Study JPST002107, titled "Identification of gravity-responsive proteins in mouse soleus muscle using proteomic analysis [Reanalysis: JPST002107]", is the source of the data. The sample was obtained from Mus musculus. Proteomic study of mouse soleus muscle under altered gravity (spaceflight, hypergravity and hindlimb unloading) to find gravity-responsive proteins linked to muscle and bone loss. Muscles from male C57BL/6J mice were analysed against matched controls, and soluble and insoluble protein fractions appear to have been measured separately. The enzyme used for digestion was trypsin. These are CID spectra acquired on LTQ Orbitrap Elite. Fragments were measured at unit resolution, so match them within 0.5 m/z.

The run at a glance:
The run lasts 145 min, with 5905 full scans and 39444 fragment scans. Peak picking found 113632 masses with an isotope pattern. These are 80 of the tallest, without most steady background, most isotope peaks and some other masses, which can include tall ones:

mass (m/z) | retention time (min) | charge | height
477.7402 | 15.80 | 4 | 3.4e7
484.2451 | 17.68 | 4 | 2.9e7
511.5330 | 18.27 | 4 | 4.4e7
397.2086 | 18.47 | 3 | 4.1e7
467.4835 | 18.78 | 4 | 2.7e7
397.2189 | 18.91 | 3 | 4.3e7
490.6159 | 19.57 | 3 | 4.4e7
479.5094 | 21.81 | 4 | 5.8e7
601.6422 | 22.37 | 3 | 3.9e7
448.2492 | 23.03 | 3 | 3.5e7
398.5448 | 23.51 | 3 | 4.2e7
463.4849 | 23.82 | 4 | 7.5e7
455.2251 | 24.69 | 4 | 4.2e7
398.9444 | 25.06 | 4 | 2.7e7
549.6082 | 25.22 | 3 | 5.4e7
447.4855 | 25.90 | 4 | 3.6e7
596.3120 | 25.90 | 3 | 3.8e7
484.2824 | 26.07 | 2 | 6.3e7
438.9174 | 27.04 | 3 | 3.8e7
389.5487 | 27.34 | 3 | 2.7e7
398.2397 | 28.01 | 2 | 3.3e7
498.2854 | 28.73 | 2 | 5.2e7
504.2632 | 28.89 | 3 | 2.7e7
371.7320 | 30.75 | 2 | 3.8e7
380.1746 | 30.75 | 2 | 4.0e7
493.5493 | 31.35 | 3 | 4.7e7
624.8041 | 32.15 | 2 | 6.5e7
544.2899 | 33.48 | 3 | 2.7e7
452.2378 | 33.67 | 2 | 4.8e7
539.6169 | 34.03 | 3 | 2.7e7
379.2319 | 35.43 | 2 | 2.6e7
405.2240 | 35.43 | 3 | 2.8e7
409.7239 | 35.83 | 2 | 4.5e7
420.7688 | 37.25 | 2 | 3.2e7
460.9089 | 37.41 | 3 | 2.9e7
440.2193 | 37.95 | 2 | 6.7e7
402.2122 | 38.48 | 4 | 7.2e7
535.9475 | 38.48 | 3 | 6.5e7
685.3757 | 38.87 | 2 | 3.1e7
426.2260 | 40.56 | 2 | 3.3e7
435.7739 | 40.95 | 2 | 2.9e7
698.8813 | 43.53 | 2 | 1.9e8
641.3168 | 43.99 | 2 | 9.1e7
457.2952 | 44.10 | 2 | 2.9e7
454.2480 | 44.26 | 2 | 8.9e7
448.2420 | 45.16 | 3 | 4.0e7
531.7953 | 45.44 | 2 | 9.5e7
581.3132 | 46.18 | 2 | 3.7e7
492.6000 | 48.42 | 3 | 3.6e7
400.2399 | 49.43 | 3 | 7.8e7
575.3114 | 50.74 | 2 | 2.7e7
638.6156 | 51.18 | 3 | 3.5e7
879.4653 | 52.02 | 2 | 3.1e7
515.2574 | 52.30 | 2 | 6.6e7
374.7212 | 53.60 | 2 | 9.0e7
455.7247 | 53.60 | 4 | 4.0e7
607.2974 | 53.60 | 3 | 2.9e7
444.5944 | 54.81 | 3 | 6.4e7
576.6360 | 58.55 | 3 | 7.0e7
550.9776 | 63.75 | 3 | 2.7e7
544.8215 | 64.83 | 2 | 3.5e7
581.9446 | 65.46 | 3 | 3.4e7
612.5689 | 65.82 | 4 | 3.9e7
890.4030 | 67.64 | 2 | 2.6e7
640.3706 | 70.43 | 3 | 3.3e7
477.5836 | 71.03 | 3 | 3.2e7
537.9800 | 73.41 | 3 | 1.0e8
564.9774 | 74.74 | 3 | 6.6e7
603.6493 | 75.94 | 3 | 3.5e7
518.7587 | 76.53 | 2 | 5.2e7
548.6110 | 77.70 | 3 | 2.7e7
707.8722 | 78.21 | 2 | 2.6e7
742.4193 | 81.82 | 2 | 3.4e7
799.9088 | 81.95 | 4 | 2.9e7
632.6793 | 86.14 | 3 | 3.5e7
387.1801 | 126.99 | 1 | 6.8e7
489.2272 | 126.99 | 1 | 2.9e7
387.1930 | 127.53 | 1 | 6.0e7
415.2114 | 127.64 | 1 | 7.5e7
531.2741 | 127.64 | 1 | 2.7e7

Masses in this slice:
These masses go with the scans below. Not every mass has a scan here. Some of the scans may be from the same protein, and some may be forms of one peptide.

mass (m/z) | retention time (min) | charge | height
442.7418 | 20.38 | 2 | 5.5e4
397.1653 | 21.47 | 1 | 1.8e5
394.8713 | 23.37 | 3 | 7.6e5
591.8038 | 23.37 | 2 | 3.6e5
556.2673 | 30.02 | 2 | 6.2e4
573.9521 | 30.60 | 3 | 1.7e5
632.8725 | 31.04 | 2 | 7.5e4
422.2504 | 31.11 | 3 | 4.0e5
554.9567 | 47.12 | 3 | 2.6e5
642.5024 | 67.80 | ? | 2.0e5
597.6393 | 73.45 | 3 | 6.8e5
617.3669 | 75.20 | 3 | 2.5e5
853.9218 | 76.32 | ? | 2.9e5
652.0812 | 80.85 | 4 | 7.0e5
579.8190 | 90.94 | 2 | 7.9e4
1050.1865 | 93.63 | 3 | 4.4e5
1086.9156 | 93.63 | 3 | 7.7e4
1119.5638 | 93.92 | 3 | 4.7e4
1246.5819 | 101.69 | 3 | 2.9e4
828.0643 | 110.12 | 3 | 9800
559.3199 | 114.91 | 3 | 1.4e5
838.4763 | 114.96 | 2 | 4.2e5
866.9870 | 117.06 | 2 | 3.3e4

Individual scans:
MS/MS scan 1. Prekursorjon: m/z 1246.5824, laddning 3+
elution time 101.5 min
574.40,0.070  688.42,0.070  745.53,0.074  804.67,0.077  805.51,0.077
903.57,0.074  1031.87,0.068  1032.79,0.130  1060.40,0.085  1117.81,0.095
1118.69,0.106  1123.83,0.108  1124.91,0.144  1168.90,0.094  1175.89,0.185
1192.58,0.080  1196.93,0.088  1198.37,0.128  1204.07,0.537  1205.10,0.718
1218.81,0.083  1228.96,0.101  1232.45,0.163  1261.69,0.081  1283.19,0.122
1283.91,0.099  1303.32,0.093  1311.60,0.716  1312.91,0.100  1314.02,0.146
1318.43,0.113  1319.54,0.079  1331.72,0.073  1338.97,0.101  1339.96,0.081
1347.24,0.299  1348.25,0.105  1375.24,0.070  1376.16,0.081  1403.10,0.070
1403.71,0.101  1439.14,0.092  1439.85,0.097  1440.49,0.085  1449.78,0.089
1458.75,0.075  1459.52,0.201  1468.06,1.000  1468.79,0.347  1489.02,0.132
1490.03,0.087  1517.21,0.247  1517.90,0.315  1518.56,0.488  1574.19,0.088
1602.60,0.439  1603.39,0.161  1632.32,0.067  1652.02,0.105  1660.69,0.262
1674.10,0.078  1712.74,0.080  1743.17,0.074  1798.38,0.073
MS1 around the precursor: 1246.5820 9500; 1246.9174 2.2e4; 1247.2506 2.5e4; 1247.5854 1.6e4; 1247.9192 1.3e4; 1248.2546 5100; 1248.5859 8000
Likeliest peptide: AGQYDGLVELATIC(cam)ALC(cam)NDSSLDFNETK(cam)GVYEK
Confidence: 15%
Could also be: AGQYDGLVELATIC(cam)ALC(cam)NDSSLDFNE(cam)TKGVYEK - 5%; AGQYDGLVELATIC(cam)ALC(cam)NDSSLDFNETKGVYE(cam)K - 5%; something unlisted - 75%
The fragments leave the site open.
Ions assigned, assuming the first: 574.40 is b6-H2O, 1031.87 is y17 2+, 1032.79 is b19 2+, 1123.83 is y19 2+, 1204.07 is y20 2+ or y31 3+, 1218.81 is b12, 1331.72 is b13, 1403.10 is y24 2+, 1458.75 is y25-H2O 2+, 1468.06 is y25 2+, 1517.21 is y26 2+, 1574.19 is y27 2+, 1602.60 is y28 2+

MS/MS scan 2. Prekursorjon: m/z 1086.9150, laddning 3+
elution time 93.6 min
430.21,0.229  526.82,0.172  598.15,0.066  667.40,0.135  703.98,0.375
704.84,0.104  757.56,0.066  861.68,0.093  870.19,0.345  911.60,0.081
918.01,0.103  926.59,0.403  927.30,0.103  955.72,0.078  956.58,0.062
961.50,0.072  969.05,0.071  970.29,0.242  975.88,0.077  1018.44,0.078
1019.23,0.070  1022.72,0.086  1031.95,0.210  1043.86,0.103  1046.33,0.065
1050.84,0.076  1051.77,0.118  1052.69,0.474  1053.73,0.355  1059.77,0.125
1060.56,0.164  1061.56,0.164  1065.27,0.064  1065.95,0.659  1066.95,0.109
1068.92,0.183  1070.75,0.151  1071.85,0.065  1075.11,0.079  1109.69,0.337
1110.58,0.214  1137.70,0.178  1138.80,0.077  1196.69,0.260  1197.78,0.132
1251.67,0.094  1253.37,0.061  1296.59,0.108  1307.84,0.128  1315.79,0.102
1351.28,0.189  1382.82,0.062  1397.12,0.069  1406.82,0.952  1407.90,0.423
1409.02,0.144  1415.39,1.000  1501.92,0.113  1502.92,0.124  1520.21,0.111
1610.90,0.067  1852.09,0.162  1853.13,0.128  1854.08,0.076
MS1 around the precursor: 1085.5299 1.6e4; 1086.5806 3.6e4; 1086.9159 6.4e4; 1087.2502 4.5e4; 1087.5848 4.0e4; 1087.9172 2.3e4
Likeliest peptide: VRGPDAAPFLLGLSTN(deam)ELPLSGPPTGAAQPSAR
Confidence: 65%
Could also be: VRGPDAAPFLLGLSTNELPLSGPPTGAAQPSAR via the M+1 peak - 15%; something unlisted - 20%
A deamidated peptide is hard to tell from a heavier isotope of the unmodified one.
Ions assigned, assuming the first: 430.21 is y4 or y9 2+, 526.82 is y11 2+, 598.15 is b12 2+, 667.40 is b7, 703.98 is y15 2+, 757.56 is y8, 861.68 is b17-H2O 2+, 870.19 is b17 2+, 911.60 is b9, 918.01 is b18-H2O 2+, 926.59 is b18 2+, 955.72 is y10, 975.88 is b19 2+, 1031.95 is b20 2+, 1052.69 is y11, 1053.73 is y11 13C, 1061.56 is y22 2+, 1109.69 is y12, 1110.58 is y12 13C, 1137.70 is b11, 1138.80 is b11 13C, 1196.69 is y13, 1197.78 is y13 13C, 1251.67 is b25 2+, 1296.59 is y26 2+, 1307.84 is b13, 1315.79 is b27 2+, 1351.28 is b28 2+, 1406.82 is y15, 1407.90 is y15 13C, 1415.39 is b29 2+, 1501.92 is y16-H2O, 1610.90 is b16

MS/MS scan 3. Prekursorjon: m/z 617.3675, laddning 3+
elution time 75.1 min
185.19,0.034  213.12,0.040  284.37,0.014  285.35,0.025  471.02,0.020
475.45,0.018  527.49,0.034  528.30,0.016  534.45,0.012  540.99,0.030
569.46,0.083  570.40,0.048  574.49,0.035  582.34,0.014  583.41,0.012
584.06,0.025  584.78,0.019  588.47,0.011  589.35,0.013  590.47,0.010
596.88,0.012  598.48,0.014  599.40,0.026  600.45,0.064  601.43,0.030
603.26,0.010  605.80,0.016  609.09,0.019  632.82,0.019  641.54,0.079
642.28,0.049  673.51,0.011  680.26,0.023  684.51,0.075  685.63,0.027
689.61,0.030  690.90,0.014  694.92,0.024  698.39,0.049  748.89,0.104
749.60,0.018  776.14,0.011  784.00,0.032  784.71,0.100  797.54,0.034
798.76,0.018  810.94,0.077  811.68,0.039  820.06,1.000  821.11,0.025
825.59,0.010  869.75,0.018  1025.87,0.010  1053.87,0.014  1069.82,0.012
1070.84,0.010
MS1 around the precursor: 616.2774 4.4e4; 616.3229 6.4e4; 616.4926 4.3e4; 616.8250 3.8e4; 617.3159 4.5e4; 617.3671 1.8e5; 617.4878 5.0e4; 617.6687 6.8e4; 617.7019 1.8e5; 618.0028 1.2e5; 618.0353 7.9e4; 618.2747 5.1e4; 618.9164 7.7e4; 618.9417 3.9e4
Likeliest peptide: VIAATNRVDILDPALLR
Confidence: 99%
Could also be: nothing close
Ions assigned: 185.19 is a2, 213.12 is b2, 285.35 is y5 2+, 471.02 is b9 2+, 527.49 is b10 2+, 569.46 is y5, 570.40 is b6, 584.06 is b11 2+, 684.51 is y6, 685.63 is y6 13C, 748.89 is y13 2+, 784.00 is y14 2+, 797.54 is y7, 825.59 is b8

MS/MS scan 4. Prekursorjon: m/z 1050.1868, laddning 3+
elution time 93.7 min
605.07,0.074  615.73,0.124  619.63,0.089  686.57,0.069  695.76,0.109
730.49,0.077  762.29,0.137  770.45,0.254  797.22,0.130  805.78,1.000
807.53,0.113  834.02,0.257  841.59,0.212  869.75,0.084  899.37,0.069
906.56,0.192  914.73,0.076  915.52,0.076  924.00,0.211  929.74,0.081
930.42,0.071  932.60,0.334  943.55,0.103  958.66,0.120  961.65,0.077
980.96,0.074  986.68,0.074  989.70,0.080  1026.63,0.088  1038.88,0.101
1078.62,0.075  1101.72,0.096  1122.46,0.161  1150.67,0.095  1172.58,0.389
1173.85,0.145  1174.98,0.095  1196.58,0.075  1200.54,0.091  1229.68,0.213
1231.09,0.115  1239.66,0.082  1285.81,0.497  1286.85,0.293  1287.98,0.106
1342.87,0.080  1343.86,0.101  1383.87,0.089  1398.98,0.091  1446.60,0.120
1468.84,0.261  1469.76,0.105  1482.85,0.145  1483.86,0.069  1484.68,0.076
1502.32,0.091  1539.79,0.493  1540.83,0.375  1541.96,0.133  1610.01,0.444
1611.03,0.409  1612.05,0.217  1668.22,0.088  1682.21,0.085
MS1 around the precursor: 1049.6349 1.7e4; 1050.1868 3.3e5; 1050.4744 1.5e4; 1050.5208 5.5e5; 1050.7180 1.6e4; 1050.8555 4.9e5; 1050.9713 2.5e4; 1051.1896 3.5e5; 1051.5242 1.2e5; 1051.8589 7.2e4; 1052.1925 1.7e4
Likeliest peptide: (cam)-YGKDATNVGDEGGFAPNILENNEALELLK
Confidence: 40%
Could also be: YGK(cam)DATNVGDEGGFAPNILENNEALELLK - 20%; YGKD(cam)ATNVGDEGGFAPNILENNEALELLK - 5%; something unlisted - 35%
The fragments leave the site open.
Ions assigned, assuming the first: 686.57 is y6, 770.45 is b15 2+, 805.78 is y14 2+, 807.53 is b7, 906.56 is b8, 914.73 is y16 2+, 929.74 is y8, 932.60 is b18 2+, 1026.63 is y9-NH3, 1078.62 is b10, 1101.72 is b21-H2O 2+, 1122.46 is y21 2+, 1172.58 is y10, 1285.81 is y11, 1286.85 is y11 13C, 1398.98 is y12, 1468.84 is b14, 1469.76 is b14 13C, 1539.79 is b15, 1540.83 is b15 13C, 1610.01 is y14, 1611.03 is y14 13C

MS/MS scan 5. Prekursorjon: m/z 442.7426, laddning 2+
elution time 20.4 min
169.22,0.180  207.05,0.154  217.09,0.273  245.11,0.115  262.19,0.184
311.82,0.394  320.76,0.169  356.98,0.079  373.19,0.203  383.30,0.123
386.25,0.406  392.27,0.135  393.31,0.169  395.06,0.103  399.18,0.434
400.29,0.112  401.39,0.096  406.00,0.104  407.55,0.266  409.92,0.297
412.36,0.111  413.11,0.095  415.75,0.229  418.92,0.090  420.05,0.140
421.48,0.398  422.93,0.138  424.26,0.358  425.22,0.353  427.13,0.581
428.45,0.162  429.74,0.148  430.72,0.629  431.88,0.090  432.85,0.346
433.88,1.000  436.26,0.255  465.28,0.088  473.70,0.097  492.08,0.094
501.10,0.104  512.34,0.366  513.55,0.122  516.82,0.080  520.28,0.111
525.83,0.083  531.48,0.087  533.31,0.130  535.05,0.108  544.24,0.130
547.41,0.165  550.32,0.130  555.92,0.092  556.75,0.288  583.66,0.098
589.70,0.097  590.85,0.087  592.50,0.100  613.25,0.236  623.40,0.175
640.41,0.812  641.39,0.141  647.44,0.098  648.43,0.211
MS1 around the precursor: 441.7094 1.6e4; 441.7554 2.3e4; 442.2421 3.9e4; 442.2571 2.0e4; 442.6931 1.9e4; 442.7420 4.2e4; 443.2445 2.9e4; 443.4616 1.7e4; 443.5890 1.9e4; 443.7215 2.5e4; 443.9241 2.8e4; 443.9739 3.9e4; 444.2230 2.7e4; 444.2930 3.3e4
Likeliest peptide: IMQIHSR
Confidence: 75%
Could also be: something unlisted - 25%
Ions assigned: 217.09 is a2, 245.11 is b2, 262.19 is y2, 373.19 is b3, 386.25 is y6 2+, 399.18 is y3, 400.29 is y3 13C, 433.88 is p-H2O 2+, 512.34 is y4, 623.40 is b5, 640.41 is y5, 641.39 is y5 13C

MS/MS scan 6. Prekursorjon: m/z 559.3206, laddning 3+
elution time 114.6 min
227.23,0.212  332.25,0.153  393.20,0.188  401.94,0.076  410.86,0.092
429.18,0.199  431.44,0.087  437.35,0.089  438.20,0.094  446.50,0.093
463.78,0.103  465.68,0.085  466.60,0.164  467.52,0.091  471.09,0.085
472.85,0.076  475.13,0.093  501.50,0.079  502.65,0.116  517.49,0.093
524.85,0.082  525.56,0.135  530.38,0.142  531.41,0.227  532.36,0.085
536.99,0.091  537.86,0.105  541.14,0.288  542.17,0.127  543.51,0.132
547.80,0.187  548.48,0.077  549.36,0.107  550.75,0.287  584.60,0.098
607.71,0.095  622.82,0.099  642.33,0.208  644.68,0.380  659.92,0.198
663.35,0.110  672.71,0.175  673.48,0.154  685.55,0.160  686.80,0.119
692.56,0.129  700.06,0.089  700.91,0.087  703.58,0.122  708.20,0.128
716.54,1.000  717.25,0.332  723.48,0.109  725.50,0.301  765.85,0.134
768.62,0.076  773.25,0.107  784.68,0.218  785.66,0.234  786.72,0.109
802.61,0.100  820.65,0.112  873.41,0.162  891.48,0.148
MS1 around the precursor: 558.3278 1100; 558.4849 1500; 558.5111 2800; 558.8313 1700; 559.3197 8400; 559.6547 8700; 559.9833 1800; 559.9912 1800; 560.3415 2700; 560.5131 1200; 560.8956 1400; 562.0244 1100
Likeliest peptide: ILLANFLAQTEALMK
Confidence: 99%
Could also be: nothing close
Ions assigned: 227.23 is b2, 401.94 is y7-H2O 2+, 410.86 is y7 2+, 429.18 is b8 2+, 446.50 is y8 2+, 525.56 is b5, 543.51 is b10 2+, 692.56 is y6, 700.06 is b13 2+, 716.54 is y13-H2O 2+, 725.50 is y13 2+, 765.85 is b14 2+, 768.62 is b7-NH3, 785.66 is b7, 786.72 is b7 13C, 820.65 is y7, 891.48 is y8

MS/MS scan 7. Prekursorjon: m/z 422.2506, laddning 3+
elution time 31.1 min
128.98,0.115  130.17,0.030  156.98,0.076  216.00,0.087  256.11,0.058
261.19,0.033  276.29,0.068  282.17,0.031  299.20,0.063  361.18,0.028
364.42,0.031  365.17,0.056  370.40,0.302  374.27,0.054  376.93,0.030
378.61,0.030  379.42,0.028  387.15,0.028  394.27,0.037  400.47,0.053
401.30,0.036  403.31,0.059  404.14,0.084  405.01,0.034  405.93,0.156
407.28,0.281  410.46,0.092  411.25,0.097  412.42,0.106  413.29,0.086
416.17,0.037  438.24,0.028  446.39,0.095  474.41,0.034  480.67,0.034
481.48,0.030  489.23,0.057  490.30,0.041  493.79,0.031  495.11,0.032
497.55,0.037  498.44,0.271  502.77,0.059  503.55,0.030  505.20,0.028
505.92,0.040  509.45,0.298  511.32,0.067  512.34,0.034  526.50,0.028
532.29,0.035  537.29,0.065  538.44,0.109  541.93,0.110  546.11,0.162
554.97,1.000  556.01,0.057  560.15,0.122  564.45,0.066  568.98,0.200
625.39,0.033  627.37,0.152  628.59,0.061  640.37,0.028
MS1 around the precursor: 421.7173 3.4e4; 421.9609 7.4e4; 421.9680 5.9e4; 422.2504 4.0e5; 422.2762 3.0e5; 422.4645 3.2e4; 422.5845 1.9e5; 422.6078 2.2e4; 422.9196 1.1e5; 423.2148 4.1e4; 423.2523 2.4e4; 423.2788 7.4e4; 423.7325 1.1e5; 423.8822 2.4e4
Likeliest peptide: GVLK(cam)AVEHINK
Confidence: 90%
Could also be: nothing close
Ions assigned: 128.98 is a2 or y1-H2O, 261.19 is y2, 370.40 is y6 2+, 374.27 is y3, 405.93 is y7 2+, 446.39 is b8 2+, 498.44 is y8 2+, 511.32 is y4, 554.97 is y9 2+, 560.15 is b10 2+, 625.39 is b6, 640.37 is y5

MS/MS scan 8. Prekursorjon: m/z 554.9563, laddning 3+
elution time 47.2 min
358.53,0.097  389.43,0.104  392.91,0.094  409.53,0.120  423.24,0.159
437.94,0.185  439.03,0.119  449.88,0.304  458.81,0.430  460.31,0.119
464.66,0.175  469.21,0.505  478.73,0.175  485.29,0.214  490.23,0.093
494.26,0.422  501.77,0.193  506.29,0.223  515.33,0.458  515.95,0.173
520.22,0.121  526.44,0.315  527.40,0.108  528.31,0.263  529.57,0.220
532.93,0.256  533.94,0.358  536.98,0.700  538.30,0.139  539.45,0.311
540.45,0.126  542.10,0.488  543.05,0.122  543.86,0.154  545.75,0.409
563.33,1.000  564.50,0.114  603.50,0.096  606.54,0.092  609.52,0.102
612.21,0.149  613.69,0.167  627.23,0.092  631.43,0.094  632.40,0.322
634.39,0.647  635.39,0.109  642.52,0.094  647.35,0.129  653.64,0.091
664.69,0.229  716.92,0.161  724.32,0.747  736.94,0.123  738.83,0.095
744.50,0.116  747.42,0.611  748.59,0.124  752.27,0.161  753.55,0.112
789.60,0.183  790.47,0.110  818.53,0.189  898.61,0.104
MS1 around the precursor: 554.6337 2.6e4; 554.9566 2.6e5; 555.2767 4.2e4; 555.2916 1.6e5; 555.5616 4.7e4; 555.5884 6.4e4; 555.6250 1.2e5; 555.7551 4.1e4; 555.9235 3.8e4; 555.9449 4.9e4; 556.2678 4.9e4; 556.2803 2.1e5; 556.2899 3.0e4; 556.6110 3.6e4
Likeliest peptide: QSEKDRATLLSQMR
Confidence: 75%
Could also be: something unlisted - 25%
Ions assigned: 458.81 is b8 2+, 460.31 is y8 2+, 515.33 is b9 2+, 538.30 is y9 2+, 634.39 is y5, 635.39 is y5 13C, 724.32 is y12 2+, 744.50 is b6, 747.42 is y6, 748.59 is y6 13C

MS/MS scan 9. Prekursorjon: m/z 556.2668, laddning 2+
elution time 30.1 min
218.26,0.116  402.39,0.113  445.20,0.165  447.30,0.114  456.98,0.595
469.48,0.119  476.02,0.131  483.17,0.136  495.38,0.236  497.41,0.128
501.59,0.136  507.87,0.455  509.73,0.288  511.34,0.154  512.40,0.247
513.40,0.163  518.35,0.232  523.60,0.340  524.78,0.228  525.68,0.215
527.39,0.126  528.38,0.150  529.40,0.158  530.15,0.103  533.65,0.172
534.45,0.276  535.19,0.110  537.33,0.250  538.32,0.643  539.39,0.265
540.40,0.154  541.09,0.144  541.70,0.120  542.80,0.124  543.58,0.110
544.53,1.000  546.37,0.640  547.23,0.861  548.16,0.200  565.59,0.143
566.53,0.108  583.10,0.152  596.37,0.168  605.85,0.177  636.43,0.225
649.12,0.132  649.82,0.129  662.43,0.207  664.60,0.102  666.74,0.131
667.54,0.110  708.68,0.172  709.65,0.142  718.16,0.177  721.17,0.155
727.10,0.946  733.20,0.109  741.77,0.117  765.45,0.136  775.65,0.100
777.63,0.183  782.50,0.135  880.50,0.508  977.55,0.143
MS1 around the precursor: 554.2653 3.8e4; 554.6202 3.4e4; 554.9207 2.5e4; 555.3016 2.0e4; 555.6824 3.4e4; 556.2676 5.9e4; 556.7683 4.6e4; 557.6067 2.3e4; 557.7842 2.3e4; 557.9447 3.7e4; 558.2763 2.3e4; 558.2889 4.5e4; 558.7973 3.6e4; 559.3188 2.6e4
Likeliest peptide: (cam)-SSDEAYAIAK
Confidence: 25%
Could also be: SSD(cam)EAYAIAK - 5%; something unlisted - 70%
The fragments leave the site open.
Ions assigned, assuming the first: 218.26 is y2, 402.39 is y4, 636.43 is y6, 765.45 is y7, 880.50 is y8

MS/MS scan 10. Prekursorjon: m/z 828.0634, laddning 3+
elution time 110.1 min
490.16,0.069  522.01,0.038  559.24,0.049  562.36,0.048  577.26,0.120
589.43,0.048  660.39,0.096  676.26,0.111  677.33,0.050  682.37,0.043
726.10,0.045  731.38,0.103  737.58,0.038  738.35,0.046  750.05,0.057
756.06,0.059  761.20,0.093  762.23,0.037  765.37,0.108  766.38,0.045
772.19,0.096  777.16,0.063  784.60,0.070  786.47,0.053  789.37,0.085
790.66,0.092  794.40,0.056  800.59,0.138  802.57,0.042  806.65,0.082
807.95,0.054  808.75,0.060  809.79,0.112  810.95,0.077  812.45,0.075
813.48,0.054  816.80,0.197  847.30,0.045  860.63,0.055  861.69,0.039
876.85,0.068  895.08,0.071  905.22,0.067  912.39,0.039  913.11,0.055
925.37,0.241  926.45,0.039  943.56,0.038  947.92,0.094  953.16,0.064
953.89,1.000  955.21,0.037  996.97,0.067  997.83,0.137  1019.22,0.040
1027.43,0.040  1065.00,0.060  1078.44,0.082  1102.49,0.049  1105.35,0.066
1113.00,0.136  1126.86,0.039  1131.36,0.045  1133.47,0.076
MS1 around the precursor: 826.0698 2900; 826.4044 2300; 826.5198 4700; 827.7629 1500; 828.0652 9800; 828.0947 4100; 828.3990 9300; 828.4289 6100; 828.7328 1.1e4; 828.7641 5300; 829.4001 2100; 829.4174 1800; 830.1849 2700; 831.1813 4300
Likeliest peptide: (cam)-TASEMVLADDNFSTIVAAVEEGR
Confidence: 70%
Could also be: something unlisted - 30%
Ions assigned: 490.16 is y4, 559.24 is b5-H2O, 577.26 is b5, 660.39 is y6, 676.26 is b6, 677.33 is b6 13C, 731.38 is y7, 789.37 is b7, 943.56 is y9, 947.92 is b18 2+, 953.89 is y18 2+

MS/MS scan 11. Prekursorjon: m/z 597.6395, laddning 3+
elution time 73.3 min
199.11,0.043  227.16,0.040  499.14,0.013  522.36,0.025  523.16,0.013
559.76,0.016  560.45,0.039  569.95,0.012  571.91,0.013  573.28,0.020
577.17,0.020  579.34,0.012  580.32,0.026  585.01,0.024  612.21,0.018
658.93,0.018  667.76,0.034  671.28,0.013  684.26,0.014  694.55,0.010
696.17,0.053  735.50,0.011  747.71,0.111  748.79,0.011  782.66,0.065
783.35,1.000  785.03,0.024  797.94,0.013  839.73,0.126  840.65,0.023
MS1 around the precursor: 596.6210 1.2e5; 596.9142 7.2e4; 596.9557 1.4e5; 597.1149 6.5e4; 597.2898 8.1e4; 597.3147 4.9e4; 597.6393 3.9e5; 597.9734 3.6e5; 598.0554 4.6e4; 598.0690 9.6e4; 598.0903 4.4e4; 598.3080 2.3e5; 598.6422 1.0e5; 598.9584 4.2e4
Likeliest peptide: ILAC(cam)DDLDEAAKMVVK
Confidence: 90%
Could also be: nothing close
Ions assigned: 199.11 is a2, 227.16 is b2, 522.36 is y14 3+, 573.28 is b5, 747.71 is y13 2+, 783.35 is y14 2+ or b7-H2O, 839.73 is y15 2+

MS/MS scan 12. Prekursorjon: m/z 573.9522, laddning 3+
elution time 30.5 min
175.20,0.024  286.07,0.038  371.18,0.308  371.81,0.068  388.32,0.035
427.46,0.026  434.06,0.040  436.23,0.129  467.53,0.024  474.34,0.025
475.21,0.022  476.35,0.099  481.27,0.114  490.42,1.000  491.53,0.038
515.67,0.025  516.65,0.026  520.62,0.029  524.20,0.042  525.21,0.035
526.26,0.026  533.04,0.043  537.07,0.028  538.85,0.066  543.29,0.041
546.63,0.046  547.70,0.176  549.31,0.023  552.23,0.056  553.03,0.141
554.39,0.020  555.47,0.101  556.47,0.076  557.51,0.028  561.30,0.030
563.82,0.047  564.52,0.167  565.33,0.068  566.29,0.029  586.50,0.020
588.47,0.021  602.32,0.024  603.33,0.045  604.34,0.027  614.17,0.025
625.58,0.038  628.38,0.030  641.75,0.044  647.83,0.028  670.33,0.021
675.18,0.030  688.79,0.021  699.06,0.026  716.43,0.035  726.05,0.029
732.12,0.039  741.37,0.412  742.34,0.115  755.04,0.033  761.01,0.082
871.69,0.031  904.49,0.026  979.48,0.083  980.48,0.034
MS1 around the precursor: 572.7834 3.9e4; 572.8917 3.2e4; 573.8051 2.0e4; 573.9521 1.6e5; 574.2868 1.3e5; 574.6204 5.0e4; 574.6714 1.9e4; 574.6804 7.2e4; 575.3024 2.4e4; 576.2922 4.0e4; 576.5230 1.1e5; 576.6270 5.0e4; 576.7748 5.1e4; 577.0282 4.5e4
Likeliest peptide: unidentified

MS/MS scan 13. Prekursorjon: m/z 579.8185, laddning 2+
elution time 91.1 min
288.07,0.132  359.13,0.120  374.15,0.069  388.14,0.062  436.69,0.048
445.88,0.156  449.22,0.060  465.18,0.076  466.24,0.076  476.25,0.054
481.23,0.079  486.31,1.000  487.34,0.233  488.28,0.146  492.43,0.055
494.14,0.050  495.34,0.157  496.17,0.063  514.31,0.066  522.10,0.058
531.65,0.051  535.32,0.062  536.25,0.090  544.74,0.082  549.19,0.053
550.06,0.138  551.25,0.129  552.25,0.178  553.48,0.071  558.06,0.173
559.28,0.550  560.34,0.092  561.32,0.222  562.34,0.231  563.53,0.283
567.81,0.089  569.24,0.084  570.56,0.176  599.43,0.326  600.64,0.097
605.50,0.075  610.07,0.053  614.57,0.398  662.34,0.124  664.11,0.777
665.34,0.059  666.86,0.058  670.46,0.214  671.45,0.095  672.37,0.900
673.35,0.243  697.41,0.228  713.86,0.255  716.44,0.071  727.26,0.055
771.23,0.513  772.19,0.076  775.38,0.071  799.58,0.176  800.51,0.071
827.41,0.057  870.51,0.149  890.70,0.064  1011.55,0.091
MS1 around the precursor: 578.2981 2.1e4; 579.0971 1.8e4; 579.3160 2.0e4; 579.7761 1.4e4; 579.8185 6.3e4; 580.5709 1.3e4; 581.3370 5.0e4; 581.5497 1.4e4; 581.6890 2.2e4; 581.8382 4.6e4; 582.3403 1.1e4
Likeliest peptide: unidentified

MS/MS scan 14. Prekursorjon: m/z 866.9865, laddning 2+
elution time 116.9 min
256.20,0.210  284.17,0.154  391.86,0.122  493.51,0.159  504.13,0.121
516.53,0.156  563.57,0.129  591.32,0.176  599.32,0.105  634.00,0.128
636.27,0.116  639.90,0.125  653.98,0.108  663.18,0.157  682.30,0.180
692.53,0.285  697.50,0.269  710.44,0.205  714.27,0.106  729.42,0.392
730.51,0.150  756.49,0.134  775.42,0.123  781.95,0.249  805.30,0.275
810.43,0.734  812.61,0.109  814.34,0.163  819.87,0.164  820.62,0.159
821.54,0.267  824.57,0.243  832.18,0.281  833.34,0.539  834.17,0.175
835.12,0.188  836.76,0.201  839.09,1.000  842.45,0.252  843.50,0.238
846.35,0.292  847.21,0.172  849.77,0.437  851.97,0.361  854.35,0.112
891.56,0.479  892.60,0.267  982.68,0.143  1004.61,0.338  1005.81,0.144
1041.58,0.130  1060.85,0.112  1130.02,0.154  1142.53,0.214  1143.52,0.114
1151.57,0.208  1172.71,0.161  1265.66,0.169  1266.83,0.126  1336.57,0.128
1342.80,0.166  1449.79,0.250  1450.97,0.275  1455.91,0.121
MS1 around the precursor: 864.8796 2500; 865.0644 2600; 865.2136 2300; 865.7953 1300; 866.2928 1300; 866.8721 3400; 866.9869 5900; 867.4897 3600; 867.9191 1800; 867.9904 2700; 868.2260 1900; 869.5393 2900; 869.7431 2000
Compared with scan 6, this peptide measures about 57.02 Da heavier. Shared peaks include that scan's y6, y7 and y8. Moved by the same mass: that scan's b2 to 284.17, b7 to 842.45.
Likeliest peptide: (cam)-ILLANFLAQTEALMK
Confidence: 70%
Could also be: something unlisted - 30%
Ions assigned: 256.20 is a2, 284.17 is b2, 591.32 is y5, 692.53 is y6, 729.42 is b6, 730.51 is b6 13C, 781.95 is y14 2+, 820.62 is y7, 824.57 is b7-H2O, 842.45 is b7, 891.56 is y8, 892.60 is y8 13C, 1004.61 is y9, 1041.58 is b9, 1142.53 is b10, 1143.52 is b10 13C, 1151.57 is y10, 1265.66 is y11, 1266.83 is y11 13C, 1336.57 is y12, 1342.80 is b12, 1449.79 is y13, 1450.97 is y13 13C, 1455.91 is b13

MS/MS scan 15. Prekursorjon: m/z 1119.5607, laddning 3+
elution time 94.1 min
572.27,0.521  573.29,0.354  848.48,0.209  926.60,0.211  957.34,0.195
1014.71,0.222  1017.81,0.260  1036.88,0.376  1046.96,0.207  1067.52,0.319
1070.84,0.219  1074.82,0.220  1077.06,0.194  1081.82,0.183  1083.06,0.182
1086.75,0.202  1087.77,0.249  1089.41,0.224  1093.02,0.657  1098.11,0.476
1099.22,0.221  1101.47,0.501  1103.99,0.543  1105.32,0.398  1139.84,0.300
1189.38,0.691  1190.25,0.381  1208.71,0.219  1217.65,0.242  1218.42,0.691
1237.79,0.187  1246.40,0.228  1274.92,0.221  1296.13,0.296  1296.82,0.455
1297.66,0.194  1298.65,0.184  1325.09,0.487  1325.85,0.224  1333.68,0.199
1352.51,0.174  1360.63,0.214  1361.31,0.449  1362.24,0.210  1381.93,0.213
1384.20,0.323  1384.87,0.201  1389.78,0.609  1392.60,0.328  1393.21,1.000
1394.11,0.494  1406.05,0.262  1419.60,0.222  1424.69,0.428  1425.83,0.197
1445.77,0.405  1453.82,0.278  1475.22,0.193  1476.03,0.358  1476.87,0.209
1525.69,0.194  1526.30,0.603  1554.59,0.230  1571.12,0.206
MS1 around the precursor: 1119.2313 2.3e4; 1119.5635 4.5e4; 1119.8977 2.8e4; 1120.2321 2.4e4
Likeliest peptide: TFTTQETITNAETAK(cm)EWFLEAAKDPSAVAK
Confidence: 30%
Could also be: something unlisted - 70%
Ions assigned: 572.27 is y6, 848.48 is b15 2+, 957.34 is y10, 1036.88 is y28 3+, 1086.75 is y11, 1208.71 is b11, 1218.42 is y22 2+, 1274.92 is y23 2+, 1325.09 is y24 2+, 1389.78 is y25 2+, 1393.21 is b24 2+, 1453.82 is y26 2+, 1554.59 is y28 2+

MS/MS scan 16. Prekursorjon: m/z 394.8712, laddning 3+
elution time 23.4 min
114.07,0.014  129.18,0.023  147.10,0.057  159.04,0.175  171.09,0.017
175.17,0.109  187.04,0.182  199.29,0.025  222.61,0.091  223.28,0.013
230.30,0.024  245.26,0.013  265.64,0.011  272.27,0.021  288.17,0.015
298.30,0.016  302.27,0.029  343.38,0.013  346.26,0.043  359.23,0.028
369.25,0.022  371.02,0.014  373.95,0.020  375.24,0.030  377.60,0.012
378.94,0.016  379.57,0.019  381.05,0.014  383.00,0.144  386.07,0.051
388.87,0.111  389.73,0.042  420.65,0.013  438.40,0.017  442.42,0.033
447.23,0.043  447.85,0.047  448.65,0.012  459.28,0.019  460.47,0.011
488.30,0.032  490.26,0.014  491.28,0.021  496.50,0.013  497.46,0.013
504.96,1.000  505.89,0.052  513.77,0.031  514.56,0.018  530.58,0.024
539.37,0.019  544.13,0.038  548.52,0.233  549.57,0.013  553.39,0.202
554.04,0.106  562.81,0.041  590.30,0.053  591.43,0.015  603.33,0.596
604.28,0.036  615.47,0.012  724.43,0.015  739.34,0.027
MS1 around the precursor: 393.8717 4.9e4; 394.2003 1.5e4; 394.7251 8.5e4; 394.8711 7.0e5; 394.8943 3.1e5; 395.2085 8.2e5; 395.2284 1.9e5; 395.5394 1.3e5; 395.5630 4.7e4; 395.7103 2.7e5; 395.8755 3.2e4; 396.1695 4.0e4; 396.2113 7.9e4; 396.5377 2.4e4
Likeliest peptide: SSDEAYAIAKK
Confidence: 99%
Could also be: nothing close
Ions assigned: 175.17 is b2, 230.30 is y4 2+, 346.26 is y3, 383.00 is y7 2+, 388.87 is p-H2O 3+, 447.23 is y8 2+, 504.96 is y9 2+, 548.52 is y10 2+

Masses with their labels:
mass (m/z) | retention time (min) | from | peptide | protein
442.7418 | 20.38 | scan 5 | IMQIHSR (uncertain) | Psmc3, if the peptide is right
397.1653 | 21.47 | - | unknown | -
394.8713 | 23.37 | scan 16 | SSDEAYAIAKK | Sucla2
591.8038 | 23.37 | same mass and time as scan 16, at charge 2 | SSDEAYAIAKK | Sucla2
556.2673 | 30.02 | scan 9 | (cam)-SSDEAYAIAK (only a guess) | Sucla2, if the peptide is right
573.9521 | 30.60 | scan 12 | unknown | -
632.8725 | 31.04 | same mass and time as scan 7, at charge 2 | GVLK(cam)AVEHINK | Eno3
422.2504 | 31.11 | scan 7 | GVLK(cam)AVEHINK | Eno3
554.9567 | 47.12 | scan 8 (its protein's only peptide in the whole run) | QSEKDRATLLSQMR (uncertain) | Pcnt, if the peptide is right (rests on one peptide)
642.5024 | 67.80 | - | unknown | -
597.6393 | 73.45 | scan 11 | ILAC(cam)DDLDEAAKMVVK | Sucla2
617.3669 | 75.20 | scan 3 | VIAATNRVDILDPALLR | Psmc3
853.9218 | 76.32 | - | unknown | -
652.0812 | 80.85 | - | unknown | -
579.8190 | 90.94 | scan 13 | unknown | -
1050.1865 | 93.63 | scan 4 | (cam)-YGKDATNVGDEGGFAPNILENNEALELLK (only a guess) | Eno3, if the peptide is right
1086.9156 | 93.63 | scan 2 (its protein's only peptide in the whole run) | VRGPDAAPFLLGLSTN(deam)ELPLSGPPTGAAQPSAR (uncertain) | Iba57, if the peptide is right (rests on one peptide)
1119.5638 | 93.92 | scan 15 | TFTTQETITNAETAK(cm)EWFLEAAKDPSAVAK (only a guess) | Gpi, if the peptide is right
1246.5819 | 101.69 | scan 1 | AGQYDGLVELATIC(cam)ALC(cam)NDSSLDFNETK(cam)GVYEK (only a guess) | Atp2a1, if the peptide is right
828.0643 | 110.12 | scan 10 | (cam)-TASEMVLADDNFSTIVAAVEEGR (uncertain) | Atp2a1 (or a close relative), if the peptide is right
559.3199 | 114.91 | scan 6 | ILLANFLAQTEALMK | Gpi
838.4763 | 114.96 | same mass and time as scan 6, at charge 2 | ILLANFLAQTEALMK | Gpi
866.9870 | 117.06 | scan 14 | (cam)-ILLANFLAQTEALMK (uncertain) | Gpi, if the peptide is right

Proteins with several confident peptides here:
- Scans 11 and 16: 2 peptides of Succinate--CoA ligase [ADP-forming] subunit beta, mitochondrial (Sucla2, Q9Z2I9). These scans cover residues 79-89 and 427-442 of its 463 residues. Scan 9 may belong here too.